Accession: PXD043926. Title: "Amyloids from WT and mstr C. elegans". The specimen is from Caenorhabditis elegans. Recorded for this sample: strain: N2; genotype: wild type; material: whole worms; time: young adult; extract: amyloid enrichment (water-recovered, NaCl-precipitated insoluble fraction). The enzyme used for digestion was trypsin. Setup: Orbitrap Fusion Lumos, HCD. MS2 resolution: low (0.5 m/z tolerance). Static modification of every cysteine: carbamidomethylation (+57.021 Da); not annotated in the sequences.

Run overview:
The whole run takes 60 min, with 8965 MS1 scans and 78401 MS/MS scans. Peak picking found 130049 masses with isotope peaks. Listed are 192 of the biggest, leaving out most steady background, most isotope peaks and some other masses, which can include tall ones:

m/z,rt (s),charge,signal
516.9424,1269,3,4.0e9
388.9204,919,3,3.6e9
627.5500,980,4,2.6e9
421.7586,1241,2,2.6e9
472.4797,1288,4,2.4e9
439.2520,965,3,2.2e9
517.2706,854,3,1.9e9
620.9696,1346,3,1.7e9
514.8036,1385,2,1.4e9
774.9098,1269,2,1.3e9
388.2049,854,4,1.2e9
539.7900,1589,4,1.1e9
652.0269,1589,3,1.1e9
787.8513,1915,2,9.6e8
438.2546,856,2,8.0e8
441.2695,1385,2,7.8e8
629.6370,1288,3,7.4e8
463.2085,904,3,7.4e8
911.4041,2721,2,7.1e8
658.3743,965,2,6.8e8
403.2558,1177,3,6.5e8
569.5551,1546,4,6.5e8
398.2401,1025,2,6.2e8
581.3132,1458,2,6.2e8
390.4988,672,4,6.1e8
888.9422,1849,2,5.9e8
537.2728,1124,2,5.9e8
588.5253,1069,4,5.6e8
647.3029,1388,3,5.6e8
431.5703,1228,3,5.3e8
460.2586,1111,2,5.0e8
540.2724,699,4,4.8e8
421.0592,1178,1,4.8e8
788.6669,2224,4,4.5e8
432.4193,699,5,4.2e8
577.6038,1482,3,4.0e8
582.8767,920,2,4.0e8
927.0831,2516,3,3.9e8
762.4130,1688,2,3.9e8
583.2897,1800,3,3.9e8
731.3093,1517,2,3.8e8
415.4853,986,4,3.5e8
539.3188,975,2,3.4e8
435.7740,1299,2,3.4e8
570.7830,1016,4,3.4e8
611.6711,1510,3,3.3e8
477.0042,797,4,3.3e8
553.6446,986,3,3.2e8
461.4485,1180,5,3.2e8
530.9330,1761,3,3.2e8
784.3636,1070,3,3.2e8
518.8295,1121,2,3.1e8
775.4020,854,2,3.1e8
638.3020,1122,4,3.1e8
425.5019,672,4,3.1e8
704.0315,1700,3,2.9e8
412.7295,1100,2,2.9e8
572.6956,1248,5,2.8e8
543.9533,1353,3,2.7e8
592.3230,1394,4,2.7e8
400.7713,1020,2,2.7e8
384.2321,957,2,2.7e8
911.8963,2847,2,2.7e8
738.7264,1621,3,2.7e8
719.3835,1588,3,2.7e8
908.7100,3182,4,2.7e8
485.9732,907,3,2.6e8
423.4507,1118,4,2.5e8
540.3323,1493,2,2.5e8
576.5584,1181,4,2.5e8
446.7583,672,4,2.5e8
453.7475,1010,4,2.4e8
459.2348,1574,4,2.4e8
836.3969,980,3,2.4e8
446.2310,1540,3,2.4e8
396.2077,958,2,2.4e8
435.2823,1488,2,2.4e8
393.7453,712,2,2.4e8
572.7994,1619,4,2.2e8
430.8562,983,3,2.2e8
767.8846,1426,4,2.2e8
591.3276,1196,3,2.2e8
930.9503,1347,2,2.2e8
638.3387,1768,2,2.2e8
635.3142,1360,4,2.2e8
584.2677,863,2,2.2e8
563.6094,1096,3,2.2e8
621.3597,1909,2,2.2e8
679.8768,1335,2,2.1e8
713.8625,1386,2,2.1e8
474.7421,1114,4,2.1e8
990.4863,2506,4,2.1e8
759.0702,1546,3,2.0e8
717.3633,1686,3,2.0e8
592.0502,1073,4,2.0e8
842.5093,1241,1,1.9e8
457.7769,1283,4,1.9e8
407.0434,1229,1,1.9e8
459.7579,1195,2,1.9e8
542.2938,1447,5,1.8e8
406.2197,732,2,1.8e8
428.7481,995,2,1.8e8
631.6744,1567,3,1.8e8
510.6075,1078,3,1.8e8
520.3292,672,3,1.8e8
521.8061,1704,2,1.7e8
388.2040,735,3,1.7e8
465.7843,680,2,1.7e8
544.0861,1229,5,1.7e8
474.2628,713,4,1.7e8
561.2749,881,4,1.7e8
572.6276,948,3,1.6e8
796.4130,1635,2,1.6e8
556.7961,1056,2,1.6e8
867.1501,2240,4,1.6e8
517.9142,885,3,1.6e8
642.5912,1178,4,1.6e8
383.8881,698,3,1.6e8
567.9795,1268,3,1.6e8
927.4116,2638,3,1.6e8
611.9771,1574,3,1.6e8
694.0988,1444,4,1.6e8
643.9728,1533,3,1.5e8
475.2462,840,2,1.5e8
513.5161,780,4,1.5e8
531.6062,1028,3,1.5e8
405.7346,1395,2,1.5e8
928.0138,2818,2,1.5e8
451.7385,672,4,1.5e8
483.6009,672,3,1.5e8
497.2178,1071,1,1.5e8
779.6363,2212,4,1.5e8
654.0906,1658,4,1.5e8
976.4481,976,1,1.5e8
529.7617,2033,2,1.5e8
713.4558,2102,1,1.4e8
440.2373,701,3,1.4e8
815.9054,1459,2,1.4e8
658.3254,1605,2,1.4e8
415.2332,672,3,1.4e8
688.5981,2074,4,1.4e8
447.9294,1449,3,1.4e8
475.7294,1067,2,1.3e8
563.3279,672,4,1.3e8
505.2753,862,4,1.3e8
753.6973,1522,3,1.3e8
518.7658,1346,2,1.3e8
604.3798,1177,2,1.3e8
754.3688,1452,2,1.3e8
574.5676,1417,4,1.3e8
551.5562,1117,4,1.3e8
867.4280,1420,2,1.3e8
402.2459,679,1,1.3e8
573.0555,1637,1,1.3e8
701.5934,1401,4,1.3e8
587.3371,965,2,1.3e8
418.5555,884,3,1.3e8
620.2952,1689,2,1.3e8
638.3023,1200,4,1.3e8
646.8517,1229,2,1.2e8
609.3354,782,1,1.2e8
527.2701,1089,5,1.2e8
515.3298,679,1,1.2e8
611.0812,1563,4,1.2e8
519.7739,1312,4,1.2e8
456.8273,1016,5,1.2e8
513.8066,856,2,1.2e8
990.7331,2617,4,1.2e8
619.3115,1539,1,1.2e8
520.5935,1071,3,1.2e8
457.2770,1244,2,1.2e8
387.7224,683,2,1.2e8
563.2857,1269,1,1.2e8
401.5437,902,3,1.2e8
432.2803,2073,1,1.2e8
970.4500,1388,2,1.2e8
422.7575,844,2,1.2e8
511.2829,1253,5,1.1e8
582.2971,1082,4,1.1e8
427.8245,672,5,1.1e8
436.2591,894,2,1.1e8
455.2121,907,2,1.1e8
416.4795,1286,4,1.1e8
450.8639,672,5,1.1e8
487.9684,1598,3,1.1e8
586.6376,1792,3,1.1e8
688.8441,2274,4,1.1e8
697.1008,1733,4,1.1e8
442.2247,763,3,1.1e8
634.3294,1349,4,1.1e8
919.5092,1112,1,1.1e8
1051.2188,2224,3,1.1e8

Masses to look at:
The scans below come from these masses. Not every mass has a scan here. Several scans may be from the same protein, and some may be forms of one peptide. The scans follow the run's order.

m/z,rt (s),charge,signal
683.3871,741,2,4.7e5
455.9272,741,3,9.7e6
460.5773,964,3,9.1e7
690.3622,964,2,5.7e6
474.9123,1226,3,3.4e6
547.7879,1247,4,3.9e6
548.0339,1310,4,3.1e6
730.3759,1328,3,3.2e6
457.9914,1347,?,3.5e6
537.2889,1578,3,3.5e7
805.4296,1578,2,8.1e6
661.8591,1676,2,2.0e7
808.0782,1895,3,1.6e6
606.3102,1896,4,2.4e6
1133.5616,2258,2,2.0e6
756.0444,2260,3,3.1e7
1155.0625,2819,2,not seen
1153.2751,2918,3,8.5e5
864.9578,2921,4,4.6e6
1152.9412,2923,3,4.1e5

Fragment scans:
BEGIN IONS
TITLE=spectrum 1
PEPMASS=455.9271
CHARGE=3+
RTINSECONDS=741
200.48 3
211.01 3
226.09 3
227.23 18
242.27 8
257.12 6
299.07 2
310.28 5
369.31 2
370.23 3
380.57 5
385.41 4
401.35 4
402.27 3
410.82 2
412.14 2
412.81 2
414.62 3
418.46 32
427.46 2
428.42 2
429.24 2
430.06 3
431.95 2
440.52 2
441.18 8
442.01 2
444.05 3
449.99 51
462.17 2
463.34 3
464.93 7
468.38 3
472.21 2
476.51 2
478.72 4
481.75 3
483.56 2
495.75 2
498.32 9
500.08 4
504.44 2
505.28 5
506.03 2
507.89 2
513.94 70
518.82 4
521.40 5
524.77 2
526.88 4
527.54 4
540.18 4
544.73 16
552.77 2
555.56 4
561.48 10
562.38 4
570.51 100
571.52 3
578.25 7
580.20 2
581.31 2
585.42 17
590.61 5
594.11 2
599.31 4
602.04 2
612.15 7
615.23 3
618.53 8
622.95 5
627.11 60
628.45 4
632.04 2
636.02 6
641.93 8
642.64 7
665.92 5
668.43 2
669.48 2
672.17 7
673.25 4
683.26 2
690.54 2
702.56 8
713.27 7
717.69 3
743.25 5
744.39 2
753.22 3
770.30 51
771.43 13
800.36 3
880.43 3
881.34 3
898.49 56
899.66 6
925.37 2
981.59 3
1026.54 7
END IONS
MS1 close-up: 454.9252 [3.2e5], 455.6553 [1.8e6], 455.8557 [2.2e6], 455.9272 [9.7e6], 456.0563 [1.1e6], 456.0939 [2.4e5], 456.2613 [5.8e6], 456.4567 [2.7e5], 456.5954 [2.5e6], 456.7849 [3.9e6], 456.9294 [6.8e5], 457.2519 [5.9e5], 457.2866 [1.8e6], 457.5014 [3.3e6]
Fragment assignments: y(3) (498.32), y(4) (585.42), y(5) (713.27), y(6) (770.30), y(7) (898.49), y(8) (1026.54), y(8) 2+ (513.94), y(9) 2+ (570.51), y(10) 2+ (627.11), y(10) 3+ (418.46), b(2) (227.23), b(4) (468.38), y(9)-H2O 2+ (561.48), y(7)-H2O 2+ or y(7)-NH3 2+ (441.18), y(6) isotope (771.43), y(7) isotope (899.66)
Rank 1: LLLKKGQSCYR
P(correct): 99%
Other possibilities: none
Source protein: Small ribosomal subunit protein eS6 (rps-6, Q9NEN6)

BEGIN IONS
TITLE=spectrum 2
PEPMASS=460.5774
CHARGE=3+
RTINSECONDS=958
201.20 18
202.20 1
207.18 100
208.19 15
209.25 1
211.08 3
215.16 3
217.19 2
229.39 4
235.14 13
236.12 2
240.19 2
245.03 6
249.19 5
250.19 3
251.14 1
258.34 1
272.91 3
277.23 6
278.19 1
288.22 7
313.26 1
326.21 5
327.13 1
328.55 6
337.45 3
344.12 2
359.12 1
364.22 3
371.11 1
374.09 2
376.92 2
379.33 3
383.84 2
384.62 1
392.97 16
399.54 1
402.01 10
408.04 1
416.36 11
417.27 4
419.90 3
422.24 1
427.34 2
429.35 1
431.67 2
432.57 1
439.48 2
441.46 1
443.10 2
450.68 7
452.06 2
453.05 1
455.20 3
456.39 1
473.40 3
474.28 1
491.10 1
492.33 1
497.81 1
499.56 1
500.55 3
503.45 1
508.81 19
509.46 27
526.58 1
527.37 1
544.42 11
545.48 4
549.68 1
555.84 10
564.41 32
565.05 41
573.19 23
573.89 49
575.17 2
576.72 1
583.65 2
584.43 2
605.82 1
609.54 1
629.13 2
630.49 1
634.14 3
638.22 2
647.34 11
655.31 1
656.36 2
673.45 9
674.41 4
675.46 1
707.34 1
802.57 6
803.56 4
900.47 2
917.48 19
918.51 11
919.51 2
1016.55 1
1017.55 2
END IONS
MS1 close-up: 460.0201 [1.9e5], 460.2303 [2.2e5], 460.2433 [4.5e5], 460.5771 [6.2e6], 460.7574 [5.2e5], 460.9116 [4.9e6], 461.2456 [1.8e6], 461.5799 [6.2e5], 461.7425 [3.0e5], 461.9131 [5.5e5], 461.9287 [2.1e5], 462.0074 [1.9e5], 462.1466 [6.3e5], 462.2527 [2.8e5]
Fragment assignments: y(2) (288.22), y(3) (416.36), y(4) (544.42), y(5) (673.45), y(5) 2+ (337.45), y(6) (802.57), y(6) 2+ (402.01), y(7) (917.48), y(8) 2+ (508.81), y(9) 2+ (573.19), y(10) 2+ (647.34), b(2) (235.14), b(3) (364.22), y(6)-H2O 2+ (392.97), y(9)-H2O 2+ (564.41), a(2) (207.18), y(3) isotope (417.27), y(4) isotope (545.48), y(5) isotope (674.41), y(7) isotope (918.51)
Rank 1: SFEVDEEKKLR
P(correct): 99%
Other possibilities: none
Source protein: Small ribosomal subunit protein eS6 (rps-6, Q9NEN6)

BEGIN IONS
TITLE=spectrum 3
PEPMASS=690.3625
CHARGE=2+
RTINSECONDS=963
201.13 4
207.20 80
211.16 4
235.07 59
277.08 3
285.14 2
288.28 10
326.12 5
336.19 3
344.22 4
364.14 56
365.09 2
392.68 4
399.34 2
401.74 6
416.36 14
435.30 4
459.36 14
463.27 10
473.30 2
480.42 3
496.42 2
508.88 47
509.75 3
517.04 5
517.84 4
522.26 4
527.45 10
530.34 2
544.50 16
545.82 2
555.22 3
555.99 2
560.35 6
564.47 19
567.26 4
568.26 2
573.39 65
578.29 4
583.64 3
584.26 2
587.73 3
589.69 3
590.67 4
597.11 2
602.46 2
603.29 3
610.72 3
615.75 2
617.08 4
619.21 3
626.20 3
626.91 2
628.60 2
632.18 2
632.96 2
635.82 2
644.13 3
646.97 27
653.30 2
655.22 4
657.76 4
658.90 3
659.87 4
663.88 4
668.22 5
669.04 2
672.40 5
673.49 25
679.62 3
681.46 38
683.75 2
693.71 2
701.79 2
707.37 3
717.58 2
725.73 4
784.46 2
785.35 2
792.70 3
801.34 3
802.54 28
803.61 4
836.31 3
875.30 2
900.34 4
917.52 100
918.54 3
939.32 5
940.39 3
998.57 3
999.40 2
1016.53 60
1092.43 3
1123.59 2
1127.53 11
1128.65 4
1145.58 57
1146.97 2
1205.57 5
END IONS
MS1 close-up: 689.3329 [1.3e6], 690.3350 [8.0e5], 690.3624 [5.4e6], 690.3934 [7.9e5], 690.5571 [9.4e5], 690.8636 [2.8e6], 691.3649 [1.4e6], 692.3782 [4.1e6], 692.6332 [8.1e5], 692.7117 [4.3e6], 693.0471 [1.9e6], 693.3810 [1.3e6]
Same neutral mass as scan 2, in a different charge state and at about the same time. Shared peaks include that scan's y(3), y(4), y(5), y(6), y(7), y(8) 2+, y(9) 2+ and y(10) 2+.
Fragment assignments: y(2) (288.28), y(3) (416.36), y(4) (544.50), y(5) (673.49), y(6) (802.54), y(7) (917.52), y(7) 2+ (459.36), y(8) (1016.53), y(8) 2+ (508.88), y(9) (1145.58), y(9) 2+ (573.39), y(10) 2+ (646.97), b(2) (235.07), b(3) (364.14), b(4) (463.27), b(5) (578.29), b(6) (707.37), b(7) (836.31), b(10) (1205.57), y(3)-NH3 (399.34), y(4)-NH3 (527.45), y(6)-H2O (784.46), y(8)-H2O (998.57), y(9)-H2O 2+ (564.47), b(5)-H2O (560.35), a(2) (207.20), a(3) (336.19), a(4) (435.30), prec-H2O 2+ (681.46), b(3) isotope (365.09), y(6) isotope (803.61), y(7) isotope (918.54), y(8)-H2O isotope (999.40)
Rank 1: SFEVDEEKKLR
P(correct): 99%
Other possibilities: none
Source protein: Small ribosomal subunit protein eS6 (rps-6, Q9NEN6)

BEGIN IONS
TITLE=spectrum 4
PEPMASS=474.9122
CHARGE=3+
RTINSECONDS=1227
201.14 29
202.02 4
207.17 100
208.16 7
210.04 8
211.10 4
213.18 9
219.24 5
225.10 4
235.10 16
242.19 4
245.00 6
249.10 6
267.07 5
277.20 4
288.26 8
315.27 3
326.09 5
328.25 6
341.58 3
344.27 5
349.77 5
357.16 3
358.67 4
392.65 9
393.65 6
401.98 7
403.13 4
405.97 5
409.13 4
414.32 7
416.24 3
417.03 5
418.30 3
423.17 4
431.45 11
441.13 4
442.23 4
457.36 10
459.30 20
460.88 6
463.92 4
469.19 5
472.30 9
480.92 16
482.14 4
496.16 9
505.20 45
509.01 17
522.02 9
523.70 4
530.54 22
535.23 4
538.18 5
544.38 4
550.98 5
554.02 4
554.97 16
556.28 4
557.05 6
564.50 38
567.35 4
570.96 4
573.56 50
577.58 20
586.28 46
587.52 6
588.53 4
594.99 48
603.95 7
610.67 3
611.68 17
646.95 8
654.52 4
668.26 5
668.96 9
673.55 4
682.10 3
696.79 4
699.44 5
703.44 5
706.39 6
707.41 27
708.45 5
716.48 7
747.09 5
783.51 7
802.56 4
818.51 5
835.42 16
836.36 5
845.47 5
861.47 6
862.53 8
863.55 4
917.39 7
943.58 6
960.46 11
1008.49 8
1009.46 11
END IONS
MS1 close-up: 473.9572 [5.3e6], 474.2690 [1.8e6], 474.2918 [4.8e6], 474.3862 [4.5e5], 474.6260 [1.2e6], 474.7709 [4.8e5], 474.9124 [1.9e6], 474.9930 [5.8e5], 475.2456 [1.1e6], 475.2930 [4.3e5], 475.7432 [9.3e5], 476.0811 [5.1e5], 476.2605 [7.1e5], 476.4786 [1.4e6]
Compared with scan 3, this peptide measures about 43.00 Da heavier. Shared peaks include scan 3's b(2), b(6) and y(2). Shifted by that mass, divided by the ion's charge: scan 3's y(3) to 459.30, y(5) to 716.48, y(6) to 845.47, y(7) to 960.46, y(7) 2+ to 480.92.
Fragment assignments: y(2) (288.26), y(3) (459.30), y(5) (716.48), y(6) (845.47), y(7) (960.46), y(7) 2+ (480.92), y(8) 2+ (530.54), y(9) 2+ (594.99), b(2) (235.10), b(6) (707.41), a(2) (207.17), b(6) isotope (708.45)
Rank 1: SFEVDEEKK[Carbamyl]LR
P(correct): 80%
Other possibilities: SFEVDEEK[Carbamyl]KLR, 10%
Source protein: Small ribosomal subunit protein eS6 (rps-6, Q9NEN6)

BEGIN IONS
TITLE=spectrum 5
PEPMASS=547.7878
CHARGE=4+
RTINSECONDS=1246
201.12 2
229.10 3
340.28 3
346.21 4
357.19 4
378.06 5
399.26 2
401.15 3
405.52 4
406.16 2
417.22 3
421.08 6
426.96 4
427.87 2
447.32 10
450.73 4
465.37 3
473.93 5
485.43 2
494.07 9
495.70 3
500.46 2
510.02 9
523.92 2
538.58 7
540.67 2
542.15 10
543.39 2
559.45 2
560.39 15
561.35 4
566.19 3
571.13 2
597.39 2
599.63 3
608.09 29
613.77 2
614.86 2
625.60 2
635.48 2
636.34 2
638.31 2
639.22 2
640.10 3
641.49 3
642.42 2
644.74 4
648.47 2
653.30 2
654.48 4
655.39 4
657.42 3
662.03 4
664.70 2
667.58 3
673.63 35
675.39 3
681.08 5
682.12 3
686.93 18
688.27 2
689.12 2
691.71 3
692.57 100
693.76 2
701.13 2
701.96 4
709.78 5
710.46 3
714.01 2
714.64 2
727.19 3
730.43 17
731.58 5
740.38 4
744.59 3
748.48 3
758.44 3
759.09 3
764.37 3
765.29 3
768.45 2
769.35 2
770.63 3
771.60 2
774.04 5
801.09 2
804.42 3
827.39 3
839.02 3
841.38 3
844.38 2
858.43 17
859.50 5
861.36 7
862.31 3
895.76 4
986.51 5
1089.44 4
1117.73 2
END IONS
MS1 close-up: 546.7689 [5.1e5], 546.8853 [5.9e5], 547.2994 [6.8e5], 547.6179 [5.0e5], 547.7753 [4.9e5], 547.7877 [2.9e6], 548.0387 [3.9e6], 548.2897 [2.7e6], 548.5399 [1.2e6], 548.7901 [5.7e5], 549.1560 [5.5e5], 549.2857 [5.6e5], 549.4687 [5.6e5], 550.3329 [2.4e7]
Fragment assignments: y(3) (346.21), y(4) (447.32), y(5) (560.39), y(7) (730.43), y(8) (858.43), y(9) 2+ (494.07), y(10) (1117.73), y(11) 2+ (608.09), y(20) 3+ (692.57), b(5) (399.26), b(9) (827.39), y(5)-H2O (542.15), y(6) or y(19) 3+ (673.63), y(5) isotope (561.35), y(7) isotope (731.58), y(8) isotope (859.50)
Rank 1: IGGGNDKQGFPMKQGILTNGR
P(correct): 99%
Other possibilities: none
Source protein: Small ribosomal subunit protein eS6 (rps-6, Q9NEN6)

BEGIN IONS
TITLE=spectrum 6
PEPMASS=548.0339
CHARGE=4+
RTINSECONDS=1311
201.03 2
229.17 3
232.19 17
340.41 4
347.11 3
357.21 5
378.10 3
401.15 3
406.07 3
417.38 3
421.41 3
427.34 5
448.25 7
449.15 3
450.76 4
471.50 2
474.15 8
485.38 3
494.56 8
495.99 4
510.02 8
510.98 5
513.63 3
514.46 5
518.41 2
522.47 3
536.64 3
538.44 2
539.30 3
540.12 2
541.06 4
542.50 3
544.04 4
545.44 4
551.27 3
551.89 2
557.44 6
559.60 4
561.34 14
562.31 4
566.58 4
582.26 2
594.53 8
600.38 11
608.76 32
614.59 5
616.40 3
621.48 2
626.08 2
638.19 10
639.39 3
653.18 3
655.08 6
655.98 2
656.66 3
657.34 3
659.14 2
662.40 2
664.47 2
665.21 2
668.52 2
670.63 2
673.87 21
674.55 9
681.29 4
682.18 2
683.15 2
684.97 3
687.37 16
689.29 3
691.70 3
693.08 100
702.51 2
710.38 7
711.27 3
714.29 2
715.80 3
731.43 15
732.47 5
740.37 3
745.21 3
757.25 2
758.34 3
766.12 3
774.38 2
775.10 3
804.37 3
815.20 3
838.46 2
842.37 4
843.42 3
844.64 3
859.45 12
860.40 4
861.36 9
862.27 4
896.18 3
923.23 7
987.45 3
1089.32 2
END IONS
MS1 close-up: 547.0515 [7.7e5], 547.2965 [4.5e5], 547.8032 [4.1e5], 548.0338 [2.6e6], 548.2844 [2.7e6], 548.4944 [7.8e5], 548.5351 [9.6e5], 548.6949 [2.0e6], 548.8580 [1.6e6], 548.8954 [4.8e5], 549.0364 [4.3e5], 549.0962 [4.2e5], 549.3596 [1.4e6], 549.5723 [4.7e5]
Fragment assignments: y(2) (232.19), y(3) (347.11), y(4) (448.25), y(5) (561.34), y(6) (674.55), y(7) (731.43), y(8) (859.45), y(11) 2+ (608.76), y(20) 3+ (693.08), y(4) isotope (449.15), y(5) isotope (562.31), y(7) isotope (732.47), y(8) isotope (860.40)
Rank 1: IGGGNDKQGFPMKQGILTN[Deamidated]GR
P(correct): 99%
Other possibilities: none
Source protein: Small ribosomal subunit protein eS6 (rps-6, Q9NEN6)

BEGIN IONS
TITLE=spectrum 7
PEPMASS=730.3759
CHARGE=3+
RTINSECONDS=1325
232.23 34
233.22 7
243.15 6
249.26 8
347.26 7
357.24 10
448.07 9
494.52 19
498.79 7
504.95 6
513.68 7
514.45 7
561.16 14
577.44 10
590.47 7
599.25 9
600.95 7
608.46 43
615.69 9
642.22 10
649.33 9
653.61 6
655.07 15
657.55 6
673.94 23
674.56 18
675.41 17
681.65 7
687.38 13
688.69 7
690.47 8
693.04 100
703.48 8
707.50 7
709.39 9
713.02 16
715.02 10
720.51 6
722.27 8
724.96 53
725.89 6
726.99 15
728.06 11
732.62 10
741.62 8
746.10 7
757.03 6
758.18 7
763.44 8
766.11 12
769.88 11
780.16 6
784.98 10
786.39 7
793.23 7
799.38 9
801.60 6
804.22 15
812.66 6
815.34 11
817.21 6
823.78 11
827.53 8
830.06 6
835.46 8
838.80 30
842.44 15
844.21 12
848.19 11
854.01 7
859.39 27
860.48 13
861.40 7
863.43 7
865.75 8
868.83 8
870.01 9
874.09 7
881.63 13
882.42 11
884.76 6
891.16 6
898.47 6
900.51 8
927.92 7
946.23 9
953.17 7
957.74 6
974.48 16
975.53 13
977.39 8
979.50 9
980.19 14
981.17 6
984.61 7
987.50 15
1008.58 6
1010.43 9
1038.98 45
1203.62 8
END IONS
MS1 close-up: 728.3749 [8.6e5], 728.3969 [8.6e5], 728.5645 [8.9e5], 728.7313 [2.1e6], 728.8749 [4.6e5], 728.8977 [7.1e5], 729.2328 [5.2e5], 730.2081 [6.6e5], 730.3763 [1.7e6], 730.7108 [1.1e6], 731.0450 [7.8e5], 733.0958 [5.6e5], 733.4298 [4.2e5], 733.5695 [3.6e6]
Same neutral mass as scan 6, at another charge and at about the same time. The peaks in common include that scan's y(2), y(3), y(4), y(5), y(8), y(11) 2+ and y(20) 3+.
Fragment assignments: y(2) (232.23), y(3) (347.26), y(4) (448.07), y(5) (561.16), y(8) (859.39), y(9) (987.50), y(9) 2+ (494.52), y(11) 2+ (608.46), y(15) 2+ (838.80), y(17) 2+ (953.17), y(19) 2+ (1010.43), y(20) 2+ (1038.98), y(20) 3+ (693.04), b(7) (642.22), b(9) (827.53), b(10) (974.48), b(16) 2+ (815.34), b(19) 2+ (979.50), y(8)-NH3 (842.44), a(9) (799.38), y(8) isotope (860.48)
Rank 1: IGGGNDKQGFPMKQGILTN[Deamidated]GR
P(correct): 98%
Other possibilities: none
Source protein: Small ribosomal subunit protein eS6 (rps-6, Q9NEN6)

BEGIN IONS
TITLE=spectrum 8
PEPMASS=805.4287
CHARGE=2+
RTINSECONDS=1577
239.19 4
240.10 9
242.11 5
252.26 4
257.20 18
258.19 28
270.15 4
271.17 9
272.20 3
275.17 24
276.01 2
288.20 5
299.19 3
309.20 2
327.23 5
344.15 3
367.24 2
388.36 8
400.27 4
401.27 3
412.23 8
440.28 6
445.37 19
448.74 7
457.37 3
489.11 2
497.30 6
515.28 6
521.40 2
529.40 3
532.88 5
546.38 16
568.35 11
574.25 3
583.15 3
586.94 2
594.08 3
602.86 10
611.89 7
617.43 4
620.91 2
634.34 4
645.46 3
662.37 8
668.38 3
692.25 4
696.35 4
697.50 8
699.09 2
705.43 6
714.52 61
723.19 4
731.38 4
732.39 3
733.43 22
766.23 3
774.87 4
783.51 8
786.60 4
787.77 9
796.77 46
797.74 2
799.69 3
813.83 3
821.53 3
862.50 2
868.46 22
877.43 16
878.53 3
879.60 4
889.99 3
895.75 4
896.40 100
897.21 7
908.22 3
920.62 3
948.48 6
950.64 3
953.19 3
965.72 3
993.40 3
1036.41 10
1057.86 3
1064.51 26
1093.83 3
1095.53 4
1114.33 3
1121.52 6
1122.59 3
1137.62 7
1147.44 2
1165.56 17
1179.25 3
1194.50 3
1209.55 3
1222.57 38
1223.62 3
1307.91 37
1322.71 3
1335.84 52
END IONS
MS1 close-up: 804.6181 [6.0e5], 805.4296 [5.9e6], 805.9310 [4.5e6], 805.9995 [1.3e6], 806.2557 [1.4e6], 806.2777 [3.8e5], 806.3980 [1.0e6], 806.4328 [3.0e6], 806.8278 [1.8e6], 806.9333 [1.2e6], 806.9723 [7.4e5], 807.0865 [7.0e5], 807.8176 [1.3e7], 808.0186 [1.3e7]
Fragment assignments: y(2) (275.17), y(3) (388.36), y(4) (445.37), y(5) (546.38), y(6) (617.43), y(7) (714.52), y(8) (877.43), y(9) (948.48), y(10) (1095.53), y(12) (1322.71), b(2) (288.20), b(4) (515.28), b(5) (662.37), b(6) (733.43), b(7) (896.40), b(8) (993.40), b(9) (1064.51), b(10) (1165.56), b(11) (1222.57), b(12) (1335.84), y(2)-H2O (257.20), y(2)-NH3 (258.19), y(5)-NH3 (529.40), y(7)-H2O (696.35), y(7)-NH3 (697.50), b(2)-H2O (270.15), b(2)-NH3 (271.17), b(4)-H2O (497.30), b(5)-NH3 (645.46), a(5) (634.34), a(6) (705.43), a(7) (868.46), prec-H2O 2+ (796.77), b(7) isotope (897.21), b(11) isotope (1223.62)
Rank 1: MRLNFAYPATGLQK
P(correct): 99%
Other possibilities: none
Source protein: Small ribosomal subunit protein eS6 (rps-6, Q9NEN6)

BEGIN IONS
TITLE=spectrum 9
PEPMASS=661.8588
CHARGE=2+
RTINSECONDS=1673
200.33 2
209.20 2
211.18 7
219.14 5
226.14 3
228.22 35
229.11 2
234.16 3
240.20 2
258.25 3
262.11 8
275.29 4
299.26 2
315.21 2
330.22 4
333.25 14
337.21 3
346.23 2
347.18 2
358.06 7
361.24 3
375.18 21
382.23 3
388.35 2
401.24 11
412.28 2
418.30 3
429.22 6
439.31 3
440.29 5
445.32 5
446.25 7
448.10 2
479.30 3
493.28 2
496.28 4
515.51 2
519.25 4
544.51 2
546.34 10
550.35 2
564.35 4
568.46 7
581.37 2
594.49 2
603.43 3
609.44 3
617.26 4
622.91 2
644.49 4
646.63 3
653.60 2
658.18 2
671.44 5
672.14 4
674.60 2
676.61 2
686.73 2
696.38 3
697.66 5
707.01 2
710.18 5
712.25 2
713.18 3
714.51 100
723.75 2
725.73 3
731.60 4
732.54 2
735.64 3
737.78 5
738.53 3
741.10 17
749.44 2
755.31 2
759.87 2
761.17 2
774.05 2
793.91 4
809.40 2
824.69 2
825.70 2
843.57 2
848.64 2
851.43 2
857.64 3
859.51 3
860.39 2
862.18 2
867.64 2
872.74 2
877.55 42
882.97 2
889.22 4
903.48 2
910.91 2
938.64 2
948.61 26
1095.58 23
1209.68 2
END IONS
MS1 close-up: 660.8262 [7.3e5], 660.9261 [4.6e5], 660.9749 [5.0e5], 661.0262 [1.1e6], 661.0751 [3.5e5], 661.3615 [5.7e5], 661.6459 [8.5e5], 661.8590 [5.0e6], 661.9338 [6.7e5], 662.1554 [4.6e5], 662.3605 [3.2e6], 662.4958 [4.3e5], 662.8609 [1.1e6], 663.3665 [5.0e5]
Compared with scan 8, the neutral mass is about 287.14 Da lighter. Shared peaks include that scan's y(2), y(3), y(4), y(5), y(7), y(8), y(9) and y(10). Shifted by that mass: scan 8's b(4) to 228.22 (b(2) here), b(5) to 375.18 (b(3) here), b(6) to 446.25 (b(4) here), b(7) to 609.44 (b(5) here).
Fragment assignments: y(2) (275.29), y(3) (388.35), y(4) (445.32), y(5) (546.34), y(7) (714.51), y(8) (877.55), y(9) (948.61), y(10) (1095.58), y(11) (1209.68), b(2) (228.22), b(3) (375.18), b(4) (446.25), b(5) (609.44), y(2)-NH3 (258.25), y(7)-H2O (696.38), y(8)-H2O (859.51), b(2)-NH3 (211.18), b(4)-NH3 (429.22), a(4) (418.30)
Rank 1: LNFAYPATGLQK
P(correct): 99%
Other possibilities: none
Source protein: Small ribosomal subunit protein eS6 (rps-6, Q9NEN6)

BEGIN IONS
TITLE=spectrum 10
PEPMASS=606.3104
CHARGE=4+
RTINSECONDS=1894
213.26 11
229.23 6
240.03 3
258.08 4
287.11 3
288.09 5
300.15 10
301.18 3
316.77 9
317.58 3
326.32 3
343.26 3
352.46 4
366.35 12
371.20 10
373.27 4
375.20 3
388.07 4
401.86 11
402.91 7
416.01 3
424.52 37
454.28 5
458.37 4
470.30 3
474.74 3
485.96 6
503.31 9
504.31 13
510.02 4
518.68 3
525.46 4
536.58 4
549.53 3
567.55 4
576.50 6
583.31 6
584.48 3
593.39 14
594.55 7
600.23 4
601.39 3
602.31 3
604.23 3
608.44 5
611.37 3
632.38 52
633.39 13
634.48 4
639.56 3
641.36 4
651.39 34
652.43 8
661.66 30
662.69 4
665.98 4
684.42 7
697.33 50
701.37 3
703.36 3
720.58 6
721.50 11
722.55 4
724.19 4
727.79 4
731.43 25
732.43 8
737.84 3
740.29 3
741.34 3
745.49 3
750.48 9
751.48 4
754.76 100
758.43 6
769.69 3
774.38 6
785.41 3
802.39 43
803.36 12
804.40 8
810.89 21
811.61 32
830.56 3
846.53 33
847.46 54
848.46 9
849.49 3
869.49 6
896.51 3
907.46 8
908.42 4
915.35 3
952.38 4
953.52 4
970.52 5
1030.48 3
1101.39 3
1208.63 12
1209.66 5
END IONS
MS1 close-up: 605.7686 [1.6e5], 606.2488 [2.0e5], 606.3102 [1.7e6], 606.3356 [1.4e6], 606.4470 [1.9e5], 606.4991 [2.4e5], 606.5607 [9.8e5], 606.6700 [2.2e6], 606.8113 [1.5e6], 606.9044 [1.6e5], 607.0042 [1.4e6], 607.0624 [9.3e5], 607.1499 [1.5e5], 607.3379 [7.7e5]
Fragment assignments: y(3) (373.27), y(5) (593.39), y(6) (721.50), y(7) (907.46), y(10) (1208.63), y(11) 2+ (661.66), y(12) 2+ (697.33), y(13) 2+ (754.76), y(14) 2+ (810.89), y(15) 2+ (846.53), b(3) (375.20), b(4) (503.31), b(5) (632.38), b(5) 2+ (316.77), b(6) (731.43), b(6) 2+ (366.35), b(7) (802.39), b(7) 2+ (401.86), b(9) (1030.48), b(14) 2+ (758.43), b(7)-NH3 (785.41), y(5) isotope (594.55), b(5) isotope (633.39), y(6) isotope (722.55), b(6) isotope (732.43), b(7) isotope (803.36), y(7) isotope (908.42), y(10) isotope (1209.66)
Rank 1: RMSQEVAIDALGDEWKGYVVR
P(correct): 99%
Other possibilities: none
Source protein: Small ribosomal subunit protein eS6 (rps-6, Q9NEN6)

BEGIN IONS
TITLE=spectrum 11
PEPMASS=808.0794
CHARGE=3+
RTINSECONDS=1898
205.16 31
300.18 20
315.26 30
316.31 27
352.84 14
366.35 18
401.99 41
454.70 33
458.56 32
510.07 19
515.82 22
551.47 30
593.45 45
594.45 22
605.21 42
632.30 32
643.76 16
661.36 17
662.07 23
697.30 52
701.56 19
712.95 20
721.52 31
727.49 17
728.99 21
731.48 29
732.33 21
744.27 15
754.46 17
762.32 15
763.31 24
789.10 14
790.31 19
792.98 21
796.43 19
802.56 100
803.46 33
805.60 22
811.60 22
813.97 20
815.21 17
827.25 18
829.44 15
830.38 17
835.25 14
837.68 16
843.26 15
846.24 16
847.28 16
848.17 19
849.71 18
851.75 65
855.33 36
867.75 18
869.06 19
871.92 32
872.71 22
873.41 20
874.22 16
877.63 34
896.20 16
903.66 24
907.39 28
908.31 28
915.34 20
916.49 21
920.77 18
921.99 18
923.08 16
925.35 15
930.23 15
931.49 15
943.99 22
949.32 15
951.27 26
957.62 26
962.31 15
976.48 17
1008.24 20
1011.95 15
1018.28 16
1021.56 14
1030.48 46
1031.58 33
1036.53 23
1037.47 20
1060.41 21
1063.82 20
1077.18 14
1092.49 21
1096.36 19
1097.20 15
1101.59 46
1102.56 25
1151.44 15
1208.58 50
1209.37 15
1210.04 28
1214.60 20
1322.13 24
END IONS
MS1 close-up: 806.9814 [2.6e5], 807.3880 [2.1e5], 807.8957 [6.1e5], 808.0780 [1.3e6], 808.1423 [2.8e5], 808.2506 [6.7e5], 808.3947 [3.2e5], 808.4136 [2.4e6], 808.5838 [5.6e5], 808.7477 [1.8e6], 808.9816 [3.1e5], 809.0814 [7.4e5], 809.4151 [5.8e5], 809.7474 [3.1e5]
Same neutral mass as scan 10, in a different charge state and at about the same time. Shared peaks include scan 10's b(7) 2+, b(9), y(5), y(6), y(10), y(11) 2+, y(12) 2+ and y(13) 2+.
Fragment assignments: y(5) (593.45), y(6) (721.52), y(8) (1036.53), y(9) (1151.44), y(10) (1208.58), y(10) 2+ (605.21), y(11) 2+ (661.36), y(12) 2+ (697.30), y(13) 2+ (754.46), y(16) 2+ (896.20), b(5) (632.30), b(6) (731.48), b(6) 2+ (366.35), b(7) 2+ (401.99), b(8) 2+ (458.56), b(9) (1030.48), b(9) 2+ (515.82), b(10) (1101.59), b(10) 2+ (551.47), b(11) (1214.60), b(15) 2+ (851.75), b(17) 2+ (943.99), b(8) or b(16) 2+ (915.34), y(5) isotope (594.45), b(9) isotope (1031.58), b(10) isotope (1102.56)
Rank 1: RMSQEVAIDALGDEWKGYVVR
P(correct): 99%
Other possibilities: none
Source protein: Small ribosomal subunit protein eS6 (rps-6, Q9NEN6)

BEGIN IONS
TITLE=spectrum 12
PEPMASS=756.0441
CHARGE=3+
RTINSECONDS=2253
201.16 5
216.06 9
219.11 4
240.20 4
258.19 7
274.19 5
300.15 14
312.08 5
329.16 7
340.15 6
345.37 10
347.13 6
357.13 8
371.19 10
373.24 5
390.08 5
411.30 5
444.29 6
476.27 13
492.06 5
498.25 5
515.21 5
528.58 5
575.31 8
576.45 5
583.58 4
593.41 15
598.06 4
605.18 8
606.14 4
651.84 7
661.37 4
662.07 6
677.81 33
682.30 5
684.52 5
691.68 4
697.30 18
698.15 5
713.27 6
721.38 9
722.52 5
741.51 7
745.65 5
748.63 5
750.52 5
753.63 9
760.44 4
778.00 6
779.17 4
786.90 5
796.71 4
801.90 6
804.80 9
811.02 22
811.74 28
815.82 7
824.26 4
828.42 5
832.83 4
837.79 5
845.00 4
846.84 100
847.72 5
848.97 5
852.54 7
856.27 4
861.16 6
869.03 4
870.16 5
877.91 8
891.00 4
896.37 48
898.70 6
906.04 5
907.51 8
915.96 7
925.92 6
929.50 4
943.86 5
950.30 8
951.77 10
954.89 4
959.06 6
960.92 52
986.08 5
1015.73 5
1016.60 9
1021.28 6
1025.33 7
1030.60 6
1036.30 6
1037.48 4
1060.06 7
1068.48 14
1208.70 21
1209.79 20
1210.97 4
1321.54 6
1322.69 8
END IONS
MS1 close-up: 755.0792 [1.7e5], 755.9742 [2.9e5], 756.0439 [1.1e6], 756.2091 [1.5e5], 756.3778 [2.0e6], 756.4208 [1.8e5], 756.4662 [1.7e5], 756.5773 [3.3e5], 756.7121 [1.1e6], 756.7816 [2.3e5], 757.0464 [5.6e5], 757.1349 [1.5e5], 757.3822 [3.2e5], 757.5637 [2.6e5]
Compared with scan 10, this peptide measures about 156.10 Da lighter. Shared peaks include that scan's y(5), y(6), y(7), y(10), y(11) 2+, y(12) 2+, y(14) 2+ and y(15) 2+. Shifted by that mass: scan 10's b(3) to 219.11 (b(2) here), b(4) to 347.13 (b(3) here), b(5) to 476.27 (b(4) here), b(6) to 575.31 (b(5) here).
Fragment assignments: y(2) (274.19), y(3) (373.24), y(5) (593.41), y(6) (721.38), y(7) (907.51), y(10) (1208.70), y(10) 2+ (605.18), y(11) 2+ (661.37), y(12) 2+ (697.30), y(14) 2+ (811.02), y(15) 2+ (846.84), y(16) 2+ (896.37), y(17) 2+ (960.92), y(19) 2+ (1068.48), b(2) (219.11), b(3) (347.13), b(4) (476.27), b(5) (575.31), y(17)-H2O 2+ (951.77), b(2)-H2O (201.16), b(3)-H2O (329.16), y(6) isotope (722.52), y(10) isotope (1209.79)
Rank 1: MSQEVAIDALGDEWKGYVVR
P(correct): 99%
Other possibilities: none
Source protein: Small ribosomal subunit protein eS6 (rps-6, Q9NEN6)

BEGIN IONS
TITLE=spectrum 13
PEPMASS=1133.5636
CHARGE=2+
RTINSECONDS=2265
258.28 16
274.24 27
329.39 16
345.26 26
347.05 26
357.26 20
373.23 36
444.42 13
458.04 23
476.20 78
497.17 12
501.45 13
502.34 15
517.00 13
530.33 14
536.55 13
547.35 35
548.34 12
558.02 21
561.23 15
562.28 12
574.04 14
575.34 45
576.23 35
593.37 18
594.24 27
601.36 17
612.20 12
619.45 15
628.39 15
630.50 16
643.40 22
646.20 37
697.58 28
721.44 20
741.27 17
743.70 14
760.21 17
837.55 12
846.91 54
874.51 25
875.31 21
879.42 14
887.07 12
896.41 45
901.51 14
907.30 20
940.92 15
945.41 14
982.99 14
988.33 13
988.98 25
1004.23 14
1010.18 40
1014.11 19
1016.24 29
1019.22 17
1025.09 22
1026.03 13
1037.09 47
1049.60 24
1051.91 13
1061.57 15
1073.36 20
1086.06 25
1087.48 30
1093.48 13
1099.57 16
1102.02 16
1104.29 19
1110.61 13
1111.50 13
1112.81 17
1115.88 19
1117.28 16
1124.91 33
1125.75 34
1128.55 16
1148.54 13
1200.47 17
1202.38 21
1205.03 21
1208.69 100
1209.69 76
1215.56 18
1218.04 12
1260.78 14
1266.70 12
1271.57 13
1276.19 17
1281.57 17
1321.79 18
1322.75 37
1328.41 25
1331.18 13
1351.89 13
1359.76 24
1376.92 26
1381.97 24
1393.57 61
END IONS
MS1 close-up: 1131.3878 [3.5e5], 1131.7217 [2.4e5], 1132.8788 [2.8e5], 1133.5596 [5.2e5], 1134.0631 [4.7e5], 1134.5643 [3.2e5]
Same neutral mass as scan 12, in a different charge state and at about the same time. The peaks in common include that scan's b(5), y(2), y(3), y(5), y(6), y(10), y(15) 2+ and y(16) 2+.
Fragment assignments: y(2) (274.24), y(3) (373.23), y(5) (593.37), y(6) (721.44), y(10) (1208.69), y(11) (1321.79), y(15) 2+ (846.91), y(16) 2+ (896.41), b(3) (347.05), b(4) (476.20), b(5) (575.34), b(6) (646.20), b(8) (874.51), b(9) (945.41), b(13) (1359.76), b(4)-H2O (458.04), b(6)-H2O (628.39), b(7)-H2O (741.27), a(5) (547.35), prec-H2O 2+ (1124.91), y(10) isotope (1209.69)
Rank 1: MSQEVAIDALGDEWKGYVVR
P(correct): 99%
Other possibilities: none
Source protein: Small ribosomal subunit protein eS6 (rps-6, Q9NEN6)

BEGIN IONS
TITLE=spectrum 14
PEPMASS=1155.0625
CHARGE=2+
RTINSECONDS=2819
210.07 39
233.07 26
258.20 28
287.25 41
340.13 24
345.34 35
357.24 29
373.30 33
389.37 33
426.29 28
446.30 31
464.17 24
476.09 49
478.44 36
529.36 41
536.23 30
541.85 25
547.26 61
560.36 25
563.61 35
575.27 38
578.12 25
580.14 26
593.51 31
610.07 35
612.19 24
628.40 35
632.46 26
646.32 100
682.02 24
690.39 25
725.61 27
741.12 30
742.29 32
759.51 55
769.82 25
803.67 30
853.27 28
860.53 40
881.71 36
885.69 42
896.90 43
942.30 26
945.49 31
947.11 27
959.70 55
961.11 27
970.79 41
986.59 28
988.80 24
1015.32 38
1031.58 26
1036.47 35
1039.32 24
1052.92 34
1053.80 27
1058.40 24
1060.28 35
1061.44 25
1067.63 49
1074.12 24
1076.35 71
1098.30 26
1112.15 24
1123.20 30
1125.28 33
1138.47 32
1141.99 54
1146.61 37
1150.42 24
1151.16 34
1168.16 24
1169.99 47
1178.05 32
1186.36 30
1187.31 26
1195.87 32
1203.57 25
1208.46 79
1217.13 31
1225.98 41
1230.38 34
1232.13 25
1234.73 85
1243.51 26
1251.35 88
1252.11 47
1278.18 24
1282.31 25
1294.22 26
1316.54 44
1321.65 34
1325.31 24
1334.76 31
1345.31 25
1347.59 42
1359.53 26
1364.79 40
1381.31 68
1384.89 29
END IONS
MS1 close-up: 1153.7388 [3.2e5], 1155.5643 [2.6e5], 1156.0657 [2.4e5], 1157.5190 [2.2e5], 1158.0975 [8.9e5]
Compared with scan 13, this peptide measures about 43.00 Da heavier. The peaks in common include that scan's b(4), b(5), b(6), b(9), b(13), y(3) and y(5). Moved by the same mass: scan 13's y(11) to 1364.79.
Fragment assignments: y(3) (373.30), y(4) (536.23), y(5) (593.51), y(11) (1364.79), b(4) (476.09), b(5) (575.27), b(6) (646.32), b(7) (759.51), b(9) (945.49), b(10) (1058.40), b(13) (1359.53), b(6)-H2O (628.40)
Rank 1: MSQEVAIDALGDEWK[Carbamyl]GYVVR
P(correct): 70%
Other possibilities: none
Source protein: Small ribosomal subunit protein eS6 (rps-6, Q9NEN6), if the peptide is right

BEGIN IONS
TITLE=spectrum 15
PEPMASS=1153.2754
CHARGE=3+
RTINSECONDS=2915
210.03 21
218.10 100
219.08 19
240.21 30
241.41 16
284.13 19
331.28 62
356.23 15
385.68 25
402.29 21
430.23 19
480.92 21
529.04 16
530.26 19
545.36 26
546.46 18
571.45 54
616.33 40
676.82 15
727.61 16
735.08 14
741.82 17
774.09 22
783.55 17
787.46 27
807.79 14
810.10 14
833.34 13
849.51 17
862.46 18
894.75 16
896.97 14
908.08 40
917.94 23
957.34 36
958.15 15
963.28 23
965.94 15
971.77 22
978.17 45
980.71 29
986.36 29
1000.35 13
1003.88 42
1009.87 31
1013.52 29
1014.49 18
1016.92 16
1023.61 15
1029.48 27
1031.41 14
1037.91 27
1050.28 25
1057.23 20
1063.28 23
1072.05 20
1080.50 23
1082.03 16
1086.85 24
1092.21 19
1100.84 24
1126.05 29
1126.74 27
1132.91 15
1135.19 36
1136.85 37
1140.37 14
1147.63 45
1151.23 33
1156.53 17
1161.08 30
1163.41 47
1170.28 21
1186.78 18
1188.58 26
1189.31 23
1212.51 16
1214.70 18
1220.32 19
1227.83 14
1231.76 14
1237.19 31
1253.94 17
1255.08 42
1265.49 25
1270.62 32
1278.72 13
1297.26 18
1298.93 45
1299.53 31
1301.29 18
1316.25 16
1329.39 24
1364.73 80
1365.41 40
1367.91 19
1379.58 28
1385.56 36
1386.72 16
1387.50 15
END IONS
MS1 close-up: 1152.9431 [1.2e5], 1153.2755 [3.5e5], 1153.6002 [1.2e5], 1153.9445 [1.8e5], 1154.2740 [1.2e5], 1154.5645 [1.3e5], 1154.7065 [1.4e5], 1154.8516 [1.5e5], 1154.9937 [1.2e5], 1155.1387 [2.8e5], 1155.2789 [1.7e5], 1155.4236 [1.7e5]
Fragment assignments: y(5) (571.45), y(7) (787.46), y(13) (1385.56), y(19) 2+ (1013.52), y(20) 2+ (1063.28), y(22) 2+ (1163.41), y(24) 2+ (1255.08), y(25) 2+ (1298.93), y(26) 2+ (1364.73), y(29) 3+ (1009.87), b(2) (218.10), b(3) (331.28), b(4) (430.23), b(5) (545.36), b(6) (616.33), y(18) 2+ or y(9) (957.34), y(13) isotope (1386.72)
Rank 1: GCIVDANMSALSLVIVKKGDGEIEGLTDSVLPR picked at isotope +1
P(correct): 98%
Other possibilities: none
Source protein: Small ribosomal subunit protein eS6 (rps-6, Q9NEN6)

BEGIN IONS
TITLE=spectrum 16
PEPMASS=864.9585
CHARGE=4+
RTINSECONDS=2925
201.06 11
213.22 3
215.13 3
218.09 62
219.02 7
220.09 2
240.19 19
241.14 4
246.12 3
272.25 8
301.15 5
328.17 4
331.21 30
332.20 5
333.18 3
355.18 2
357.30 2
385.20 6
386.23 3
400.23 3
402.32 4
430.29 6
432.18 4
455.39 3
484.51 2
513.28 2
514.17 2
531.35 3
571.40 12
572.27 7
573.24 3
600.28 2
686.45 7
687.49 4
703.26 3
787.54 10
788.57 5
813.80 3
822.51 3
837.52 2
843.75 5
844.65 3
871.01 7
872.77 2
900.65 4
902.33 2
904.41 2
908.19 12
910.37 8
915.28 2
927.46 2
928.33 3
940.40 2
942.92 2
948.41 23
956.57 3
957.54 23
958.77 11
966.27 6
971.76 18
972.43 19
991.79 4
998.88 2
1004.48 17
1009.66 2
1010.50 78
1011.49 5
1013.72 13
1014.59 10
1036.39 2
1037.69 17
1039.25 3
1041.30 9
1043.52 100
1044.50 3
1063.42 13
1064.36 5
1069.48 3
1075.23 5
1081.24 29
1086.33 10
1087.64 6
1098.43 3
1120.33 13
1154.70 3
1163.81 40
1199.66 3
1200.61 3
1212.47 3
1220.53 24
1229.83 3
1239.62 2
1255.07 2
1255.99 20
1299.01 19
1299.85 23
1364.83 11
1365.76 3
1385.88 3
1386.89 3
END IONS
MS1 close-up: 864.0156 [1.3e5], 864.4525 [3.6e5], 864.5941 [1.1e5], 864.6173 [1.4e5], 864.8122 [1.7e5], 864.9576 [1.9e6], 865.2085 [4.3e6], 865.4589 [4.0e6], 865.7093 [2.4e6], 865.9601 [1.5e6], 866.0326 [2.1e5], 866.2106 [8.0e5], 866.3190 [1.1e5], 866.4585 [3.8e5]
Fragment assignments: y(2) (272.25), y(3) (385.20), y(5) (571.40), y(6) (686.45), y(7) (787.54), y(8) (900.65), y(9) (957.54), y(11) (1199.66), y(13) (1385.88), y(19) 2+ (1013.72), y(20) 2+ (1063.42), y(25) 2+ (1299.01), y(28) 3+ (971.76), b(2) (218.09), b(3) (331.21), b(4) (430.29), b(9) (948.41), b(16) 2+ (822.51), b(2)-NH3 (201.06), y(6) isotope (687.49), y(7) isotope (788.57), y(11) isotope (1200.61)
Rank 1: GCIVDANMSALSLVIVKKGDGEIEGLTDSVLPR
P(correct): 99%
Other possibilities: none
Source protein: Small ribosomal subunit protein eS6 (rps-6, Q9NEN6)

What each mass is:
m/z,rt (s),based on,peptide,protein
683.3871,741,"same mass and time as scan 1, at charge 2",LLLKKGQSCYR,rps-6
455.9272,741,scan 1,LLLKKGQSCYR,rps-6
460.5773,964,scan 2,SFEVDEEKKLR,rps-6
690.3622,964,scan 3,SFEVDEEKKLR,rps-6
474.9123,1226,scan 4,SFEVDEEKK[Carbamyl]LR (site uncertain),rps-6
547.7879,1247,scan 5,IGGGNDKQGFPMKQGILTNGR,rps-6
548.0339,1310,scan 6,IGGGNDKQGFPMKQGILTN[Deamidated]GR,rps-6
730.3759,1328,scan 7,IGGGNDKQGFPMKQGILTN[Deamidated]GR,rps-6
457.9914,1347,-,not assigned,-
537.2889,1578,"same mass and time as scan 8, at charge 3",MRLNFAYPATGLQK,rps-6
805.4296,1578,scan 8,MRLNFAYPATGLQK,rps-6
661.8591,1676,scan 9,LNFAYPATGLQK,rps-6
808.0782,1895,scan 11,RMSQEVAIDALGDEWKGYVVR,rps-6
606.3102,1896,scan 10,RMSQEVAIDALGDEWKGYVVR,rps-6
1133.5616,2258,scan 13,MSQEVAIDALGDEWKGYVVR,rps-6
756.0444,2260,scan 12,MSQEVAIDALGDEWKGYVVR,rps-6
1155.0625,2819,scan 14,MSQEVAIDALGDEWK[Carbamyl]GYVVR (uncertain),"rps-6, if the peptide is right"
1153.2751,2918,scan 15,GCIVDANMSALSLVIVKKGDGEIEGLTDSVLPR picked at isotope +1,rps-6
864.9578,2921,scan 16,GCIVDANMSALSLVIVKKGDGEIEGLTDSVLPR,rps-6
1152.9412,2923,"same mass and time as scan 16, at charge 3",GCIVDANMSALSLVIVKKGDGEIEGLTDSVLPR,rps-6

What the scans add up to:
- Scans 1, 2, 3, 4, 5, 6, 7, 8, 9, 10, 11, 12, 13, 15 and 16: 8 peptides of Small ribosomal subunit protein eS6 (rps-6, Q9NEN6). These scans cover residues 1-25, 31-72, 75-85 and 99-131 of its 246 residues. Scan 14 may belong here too.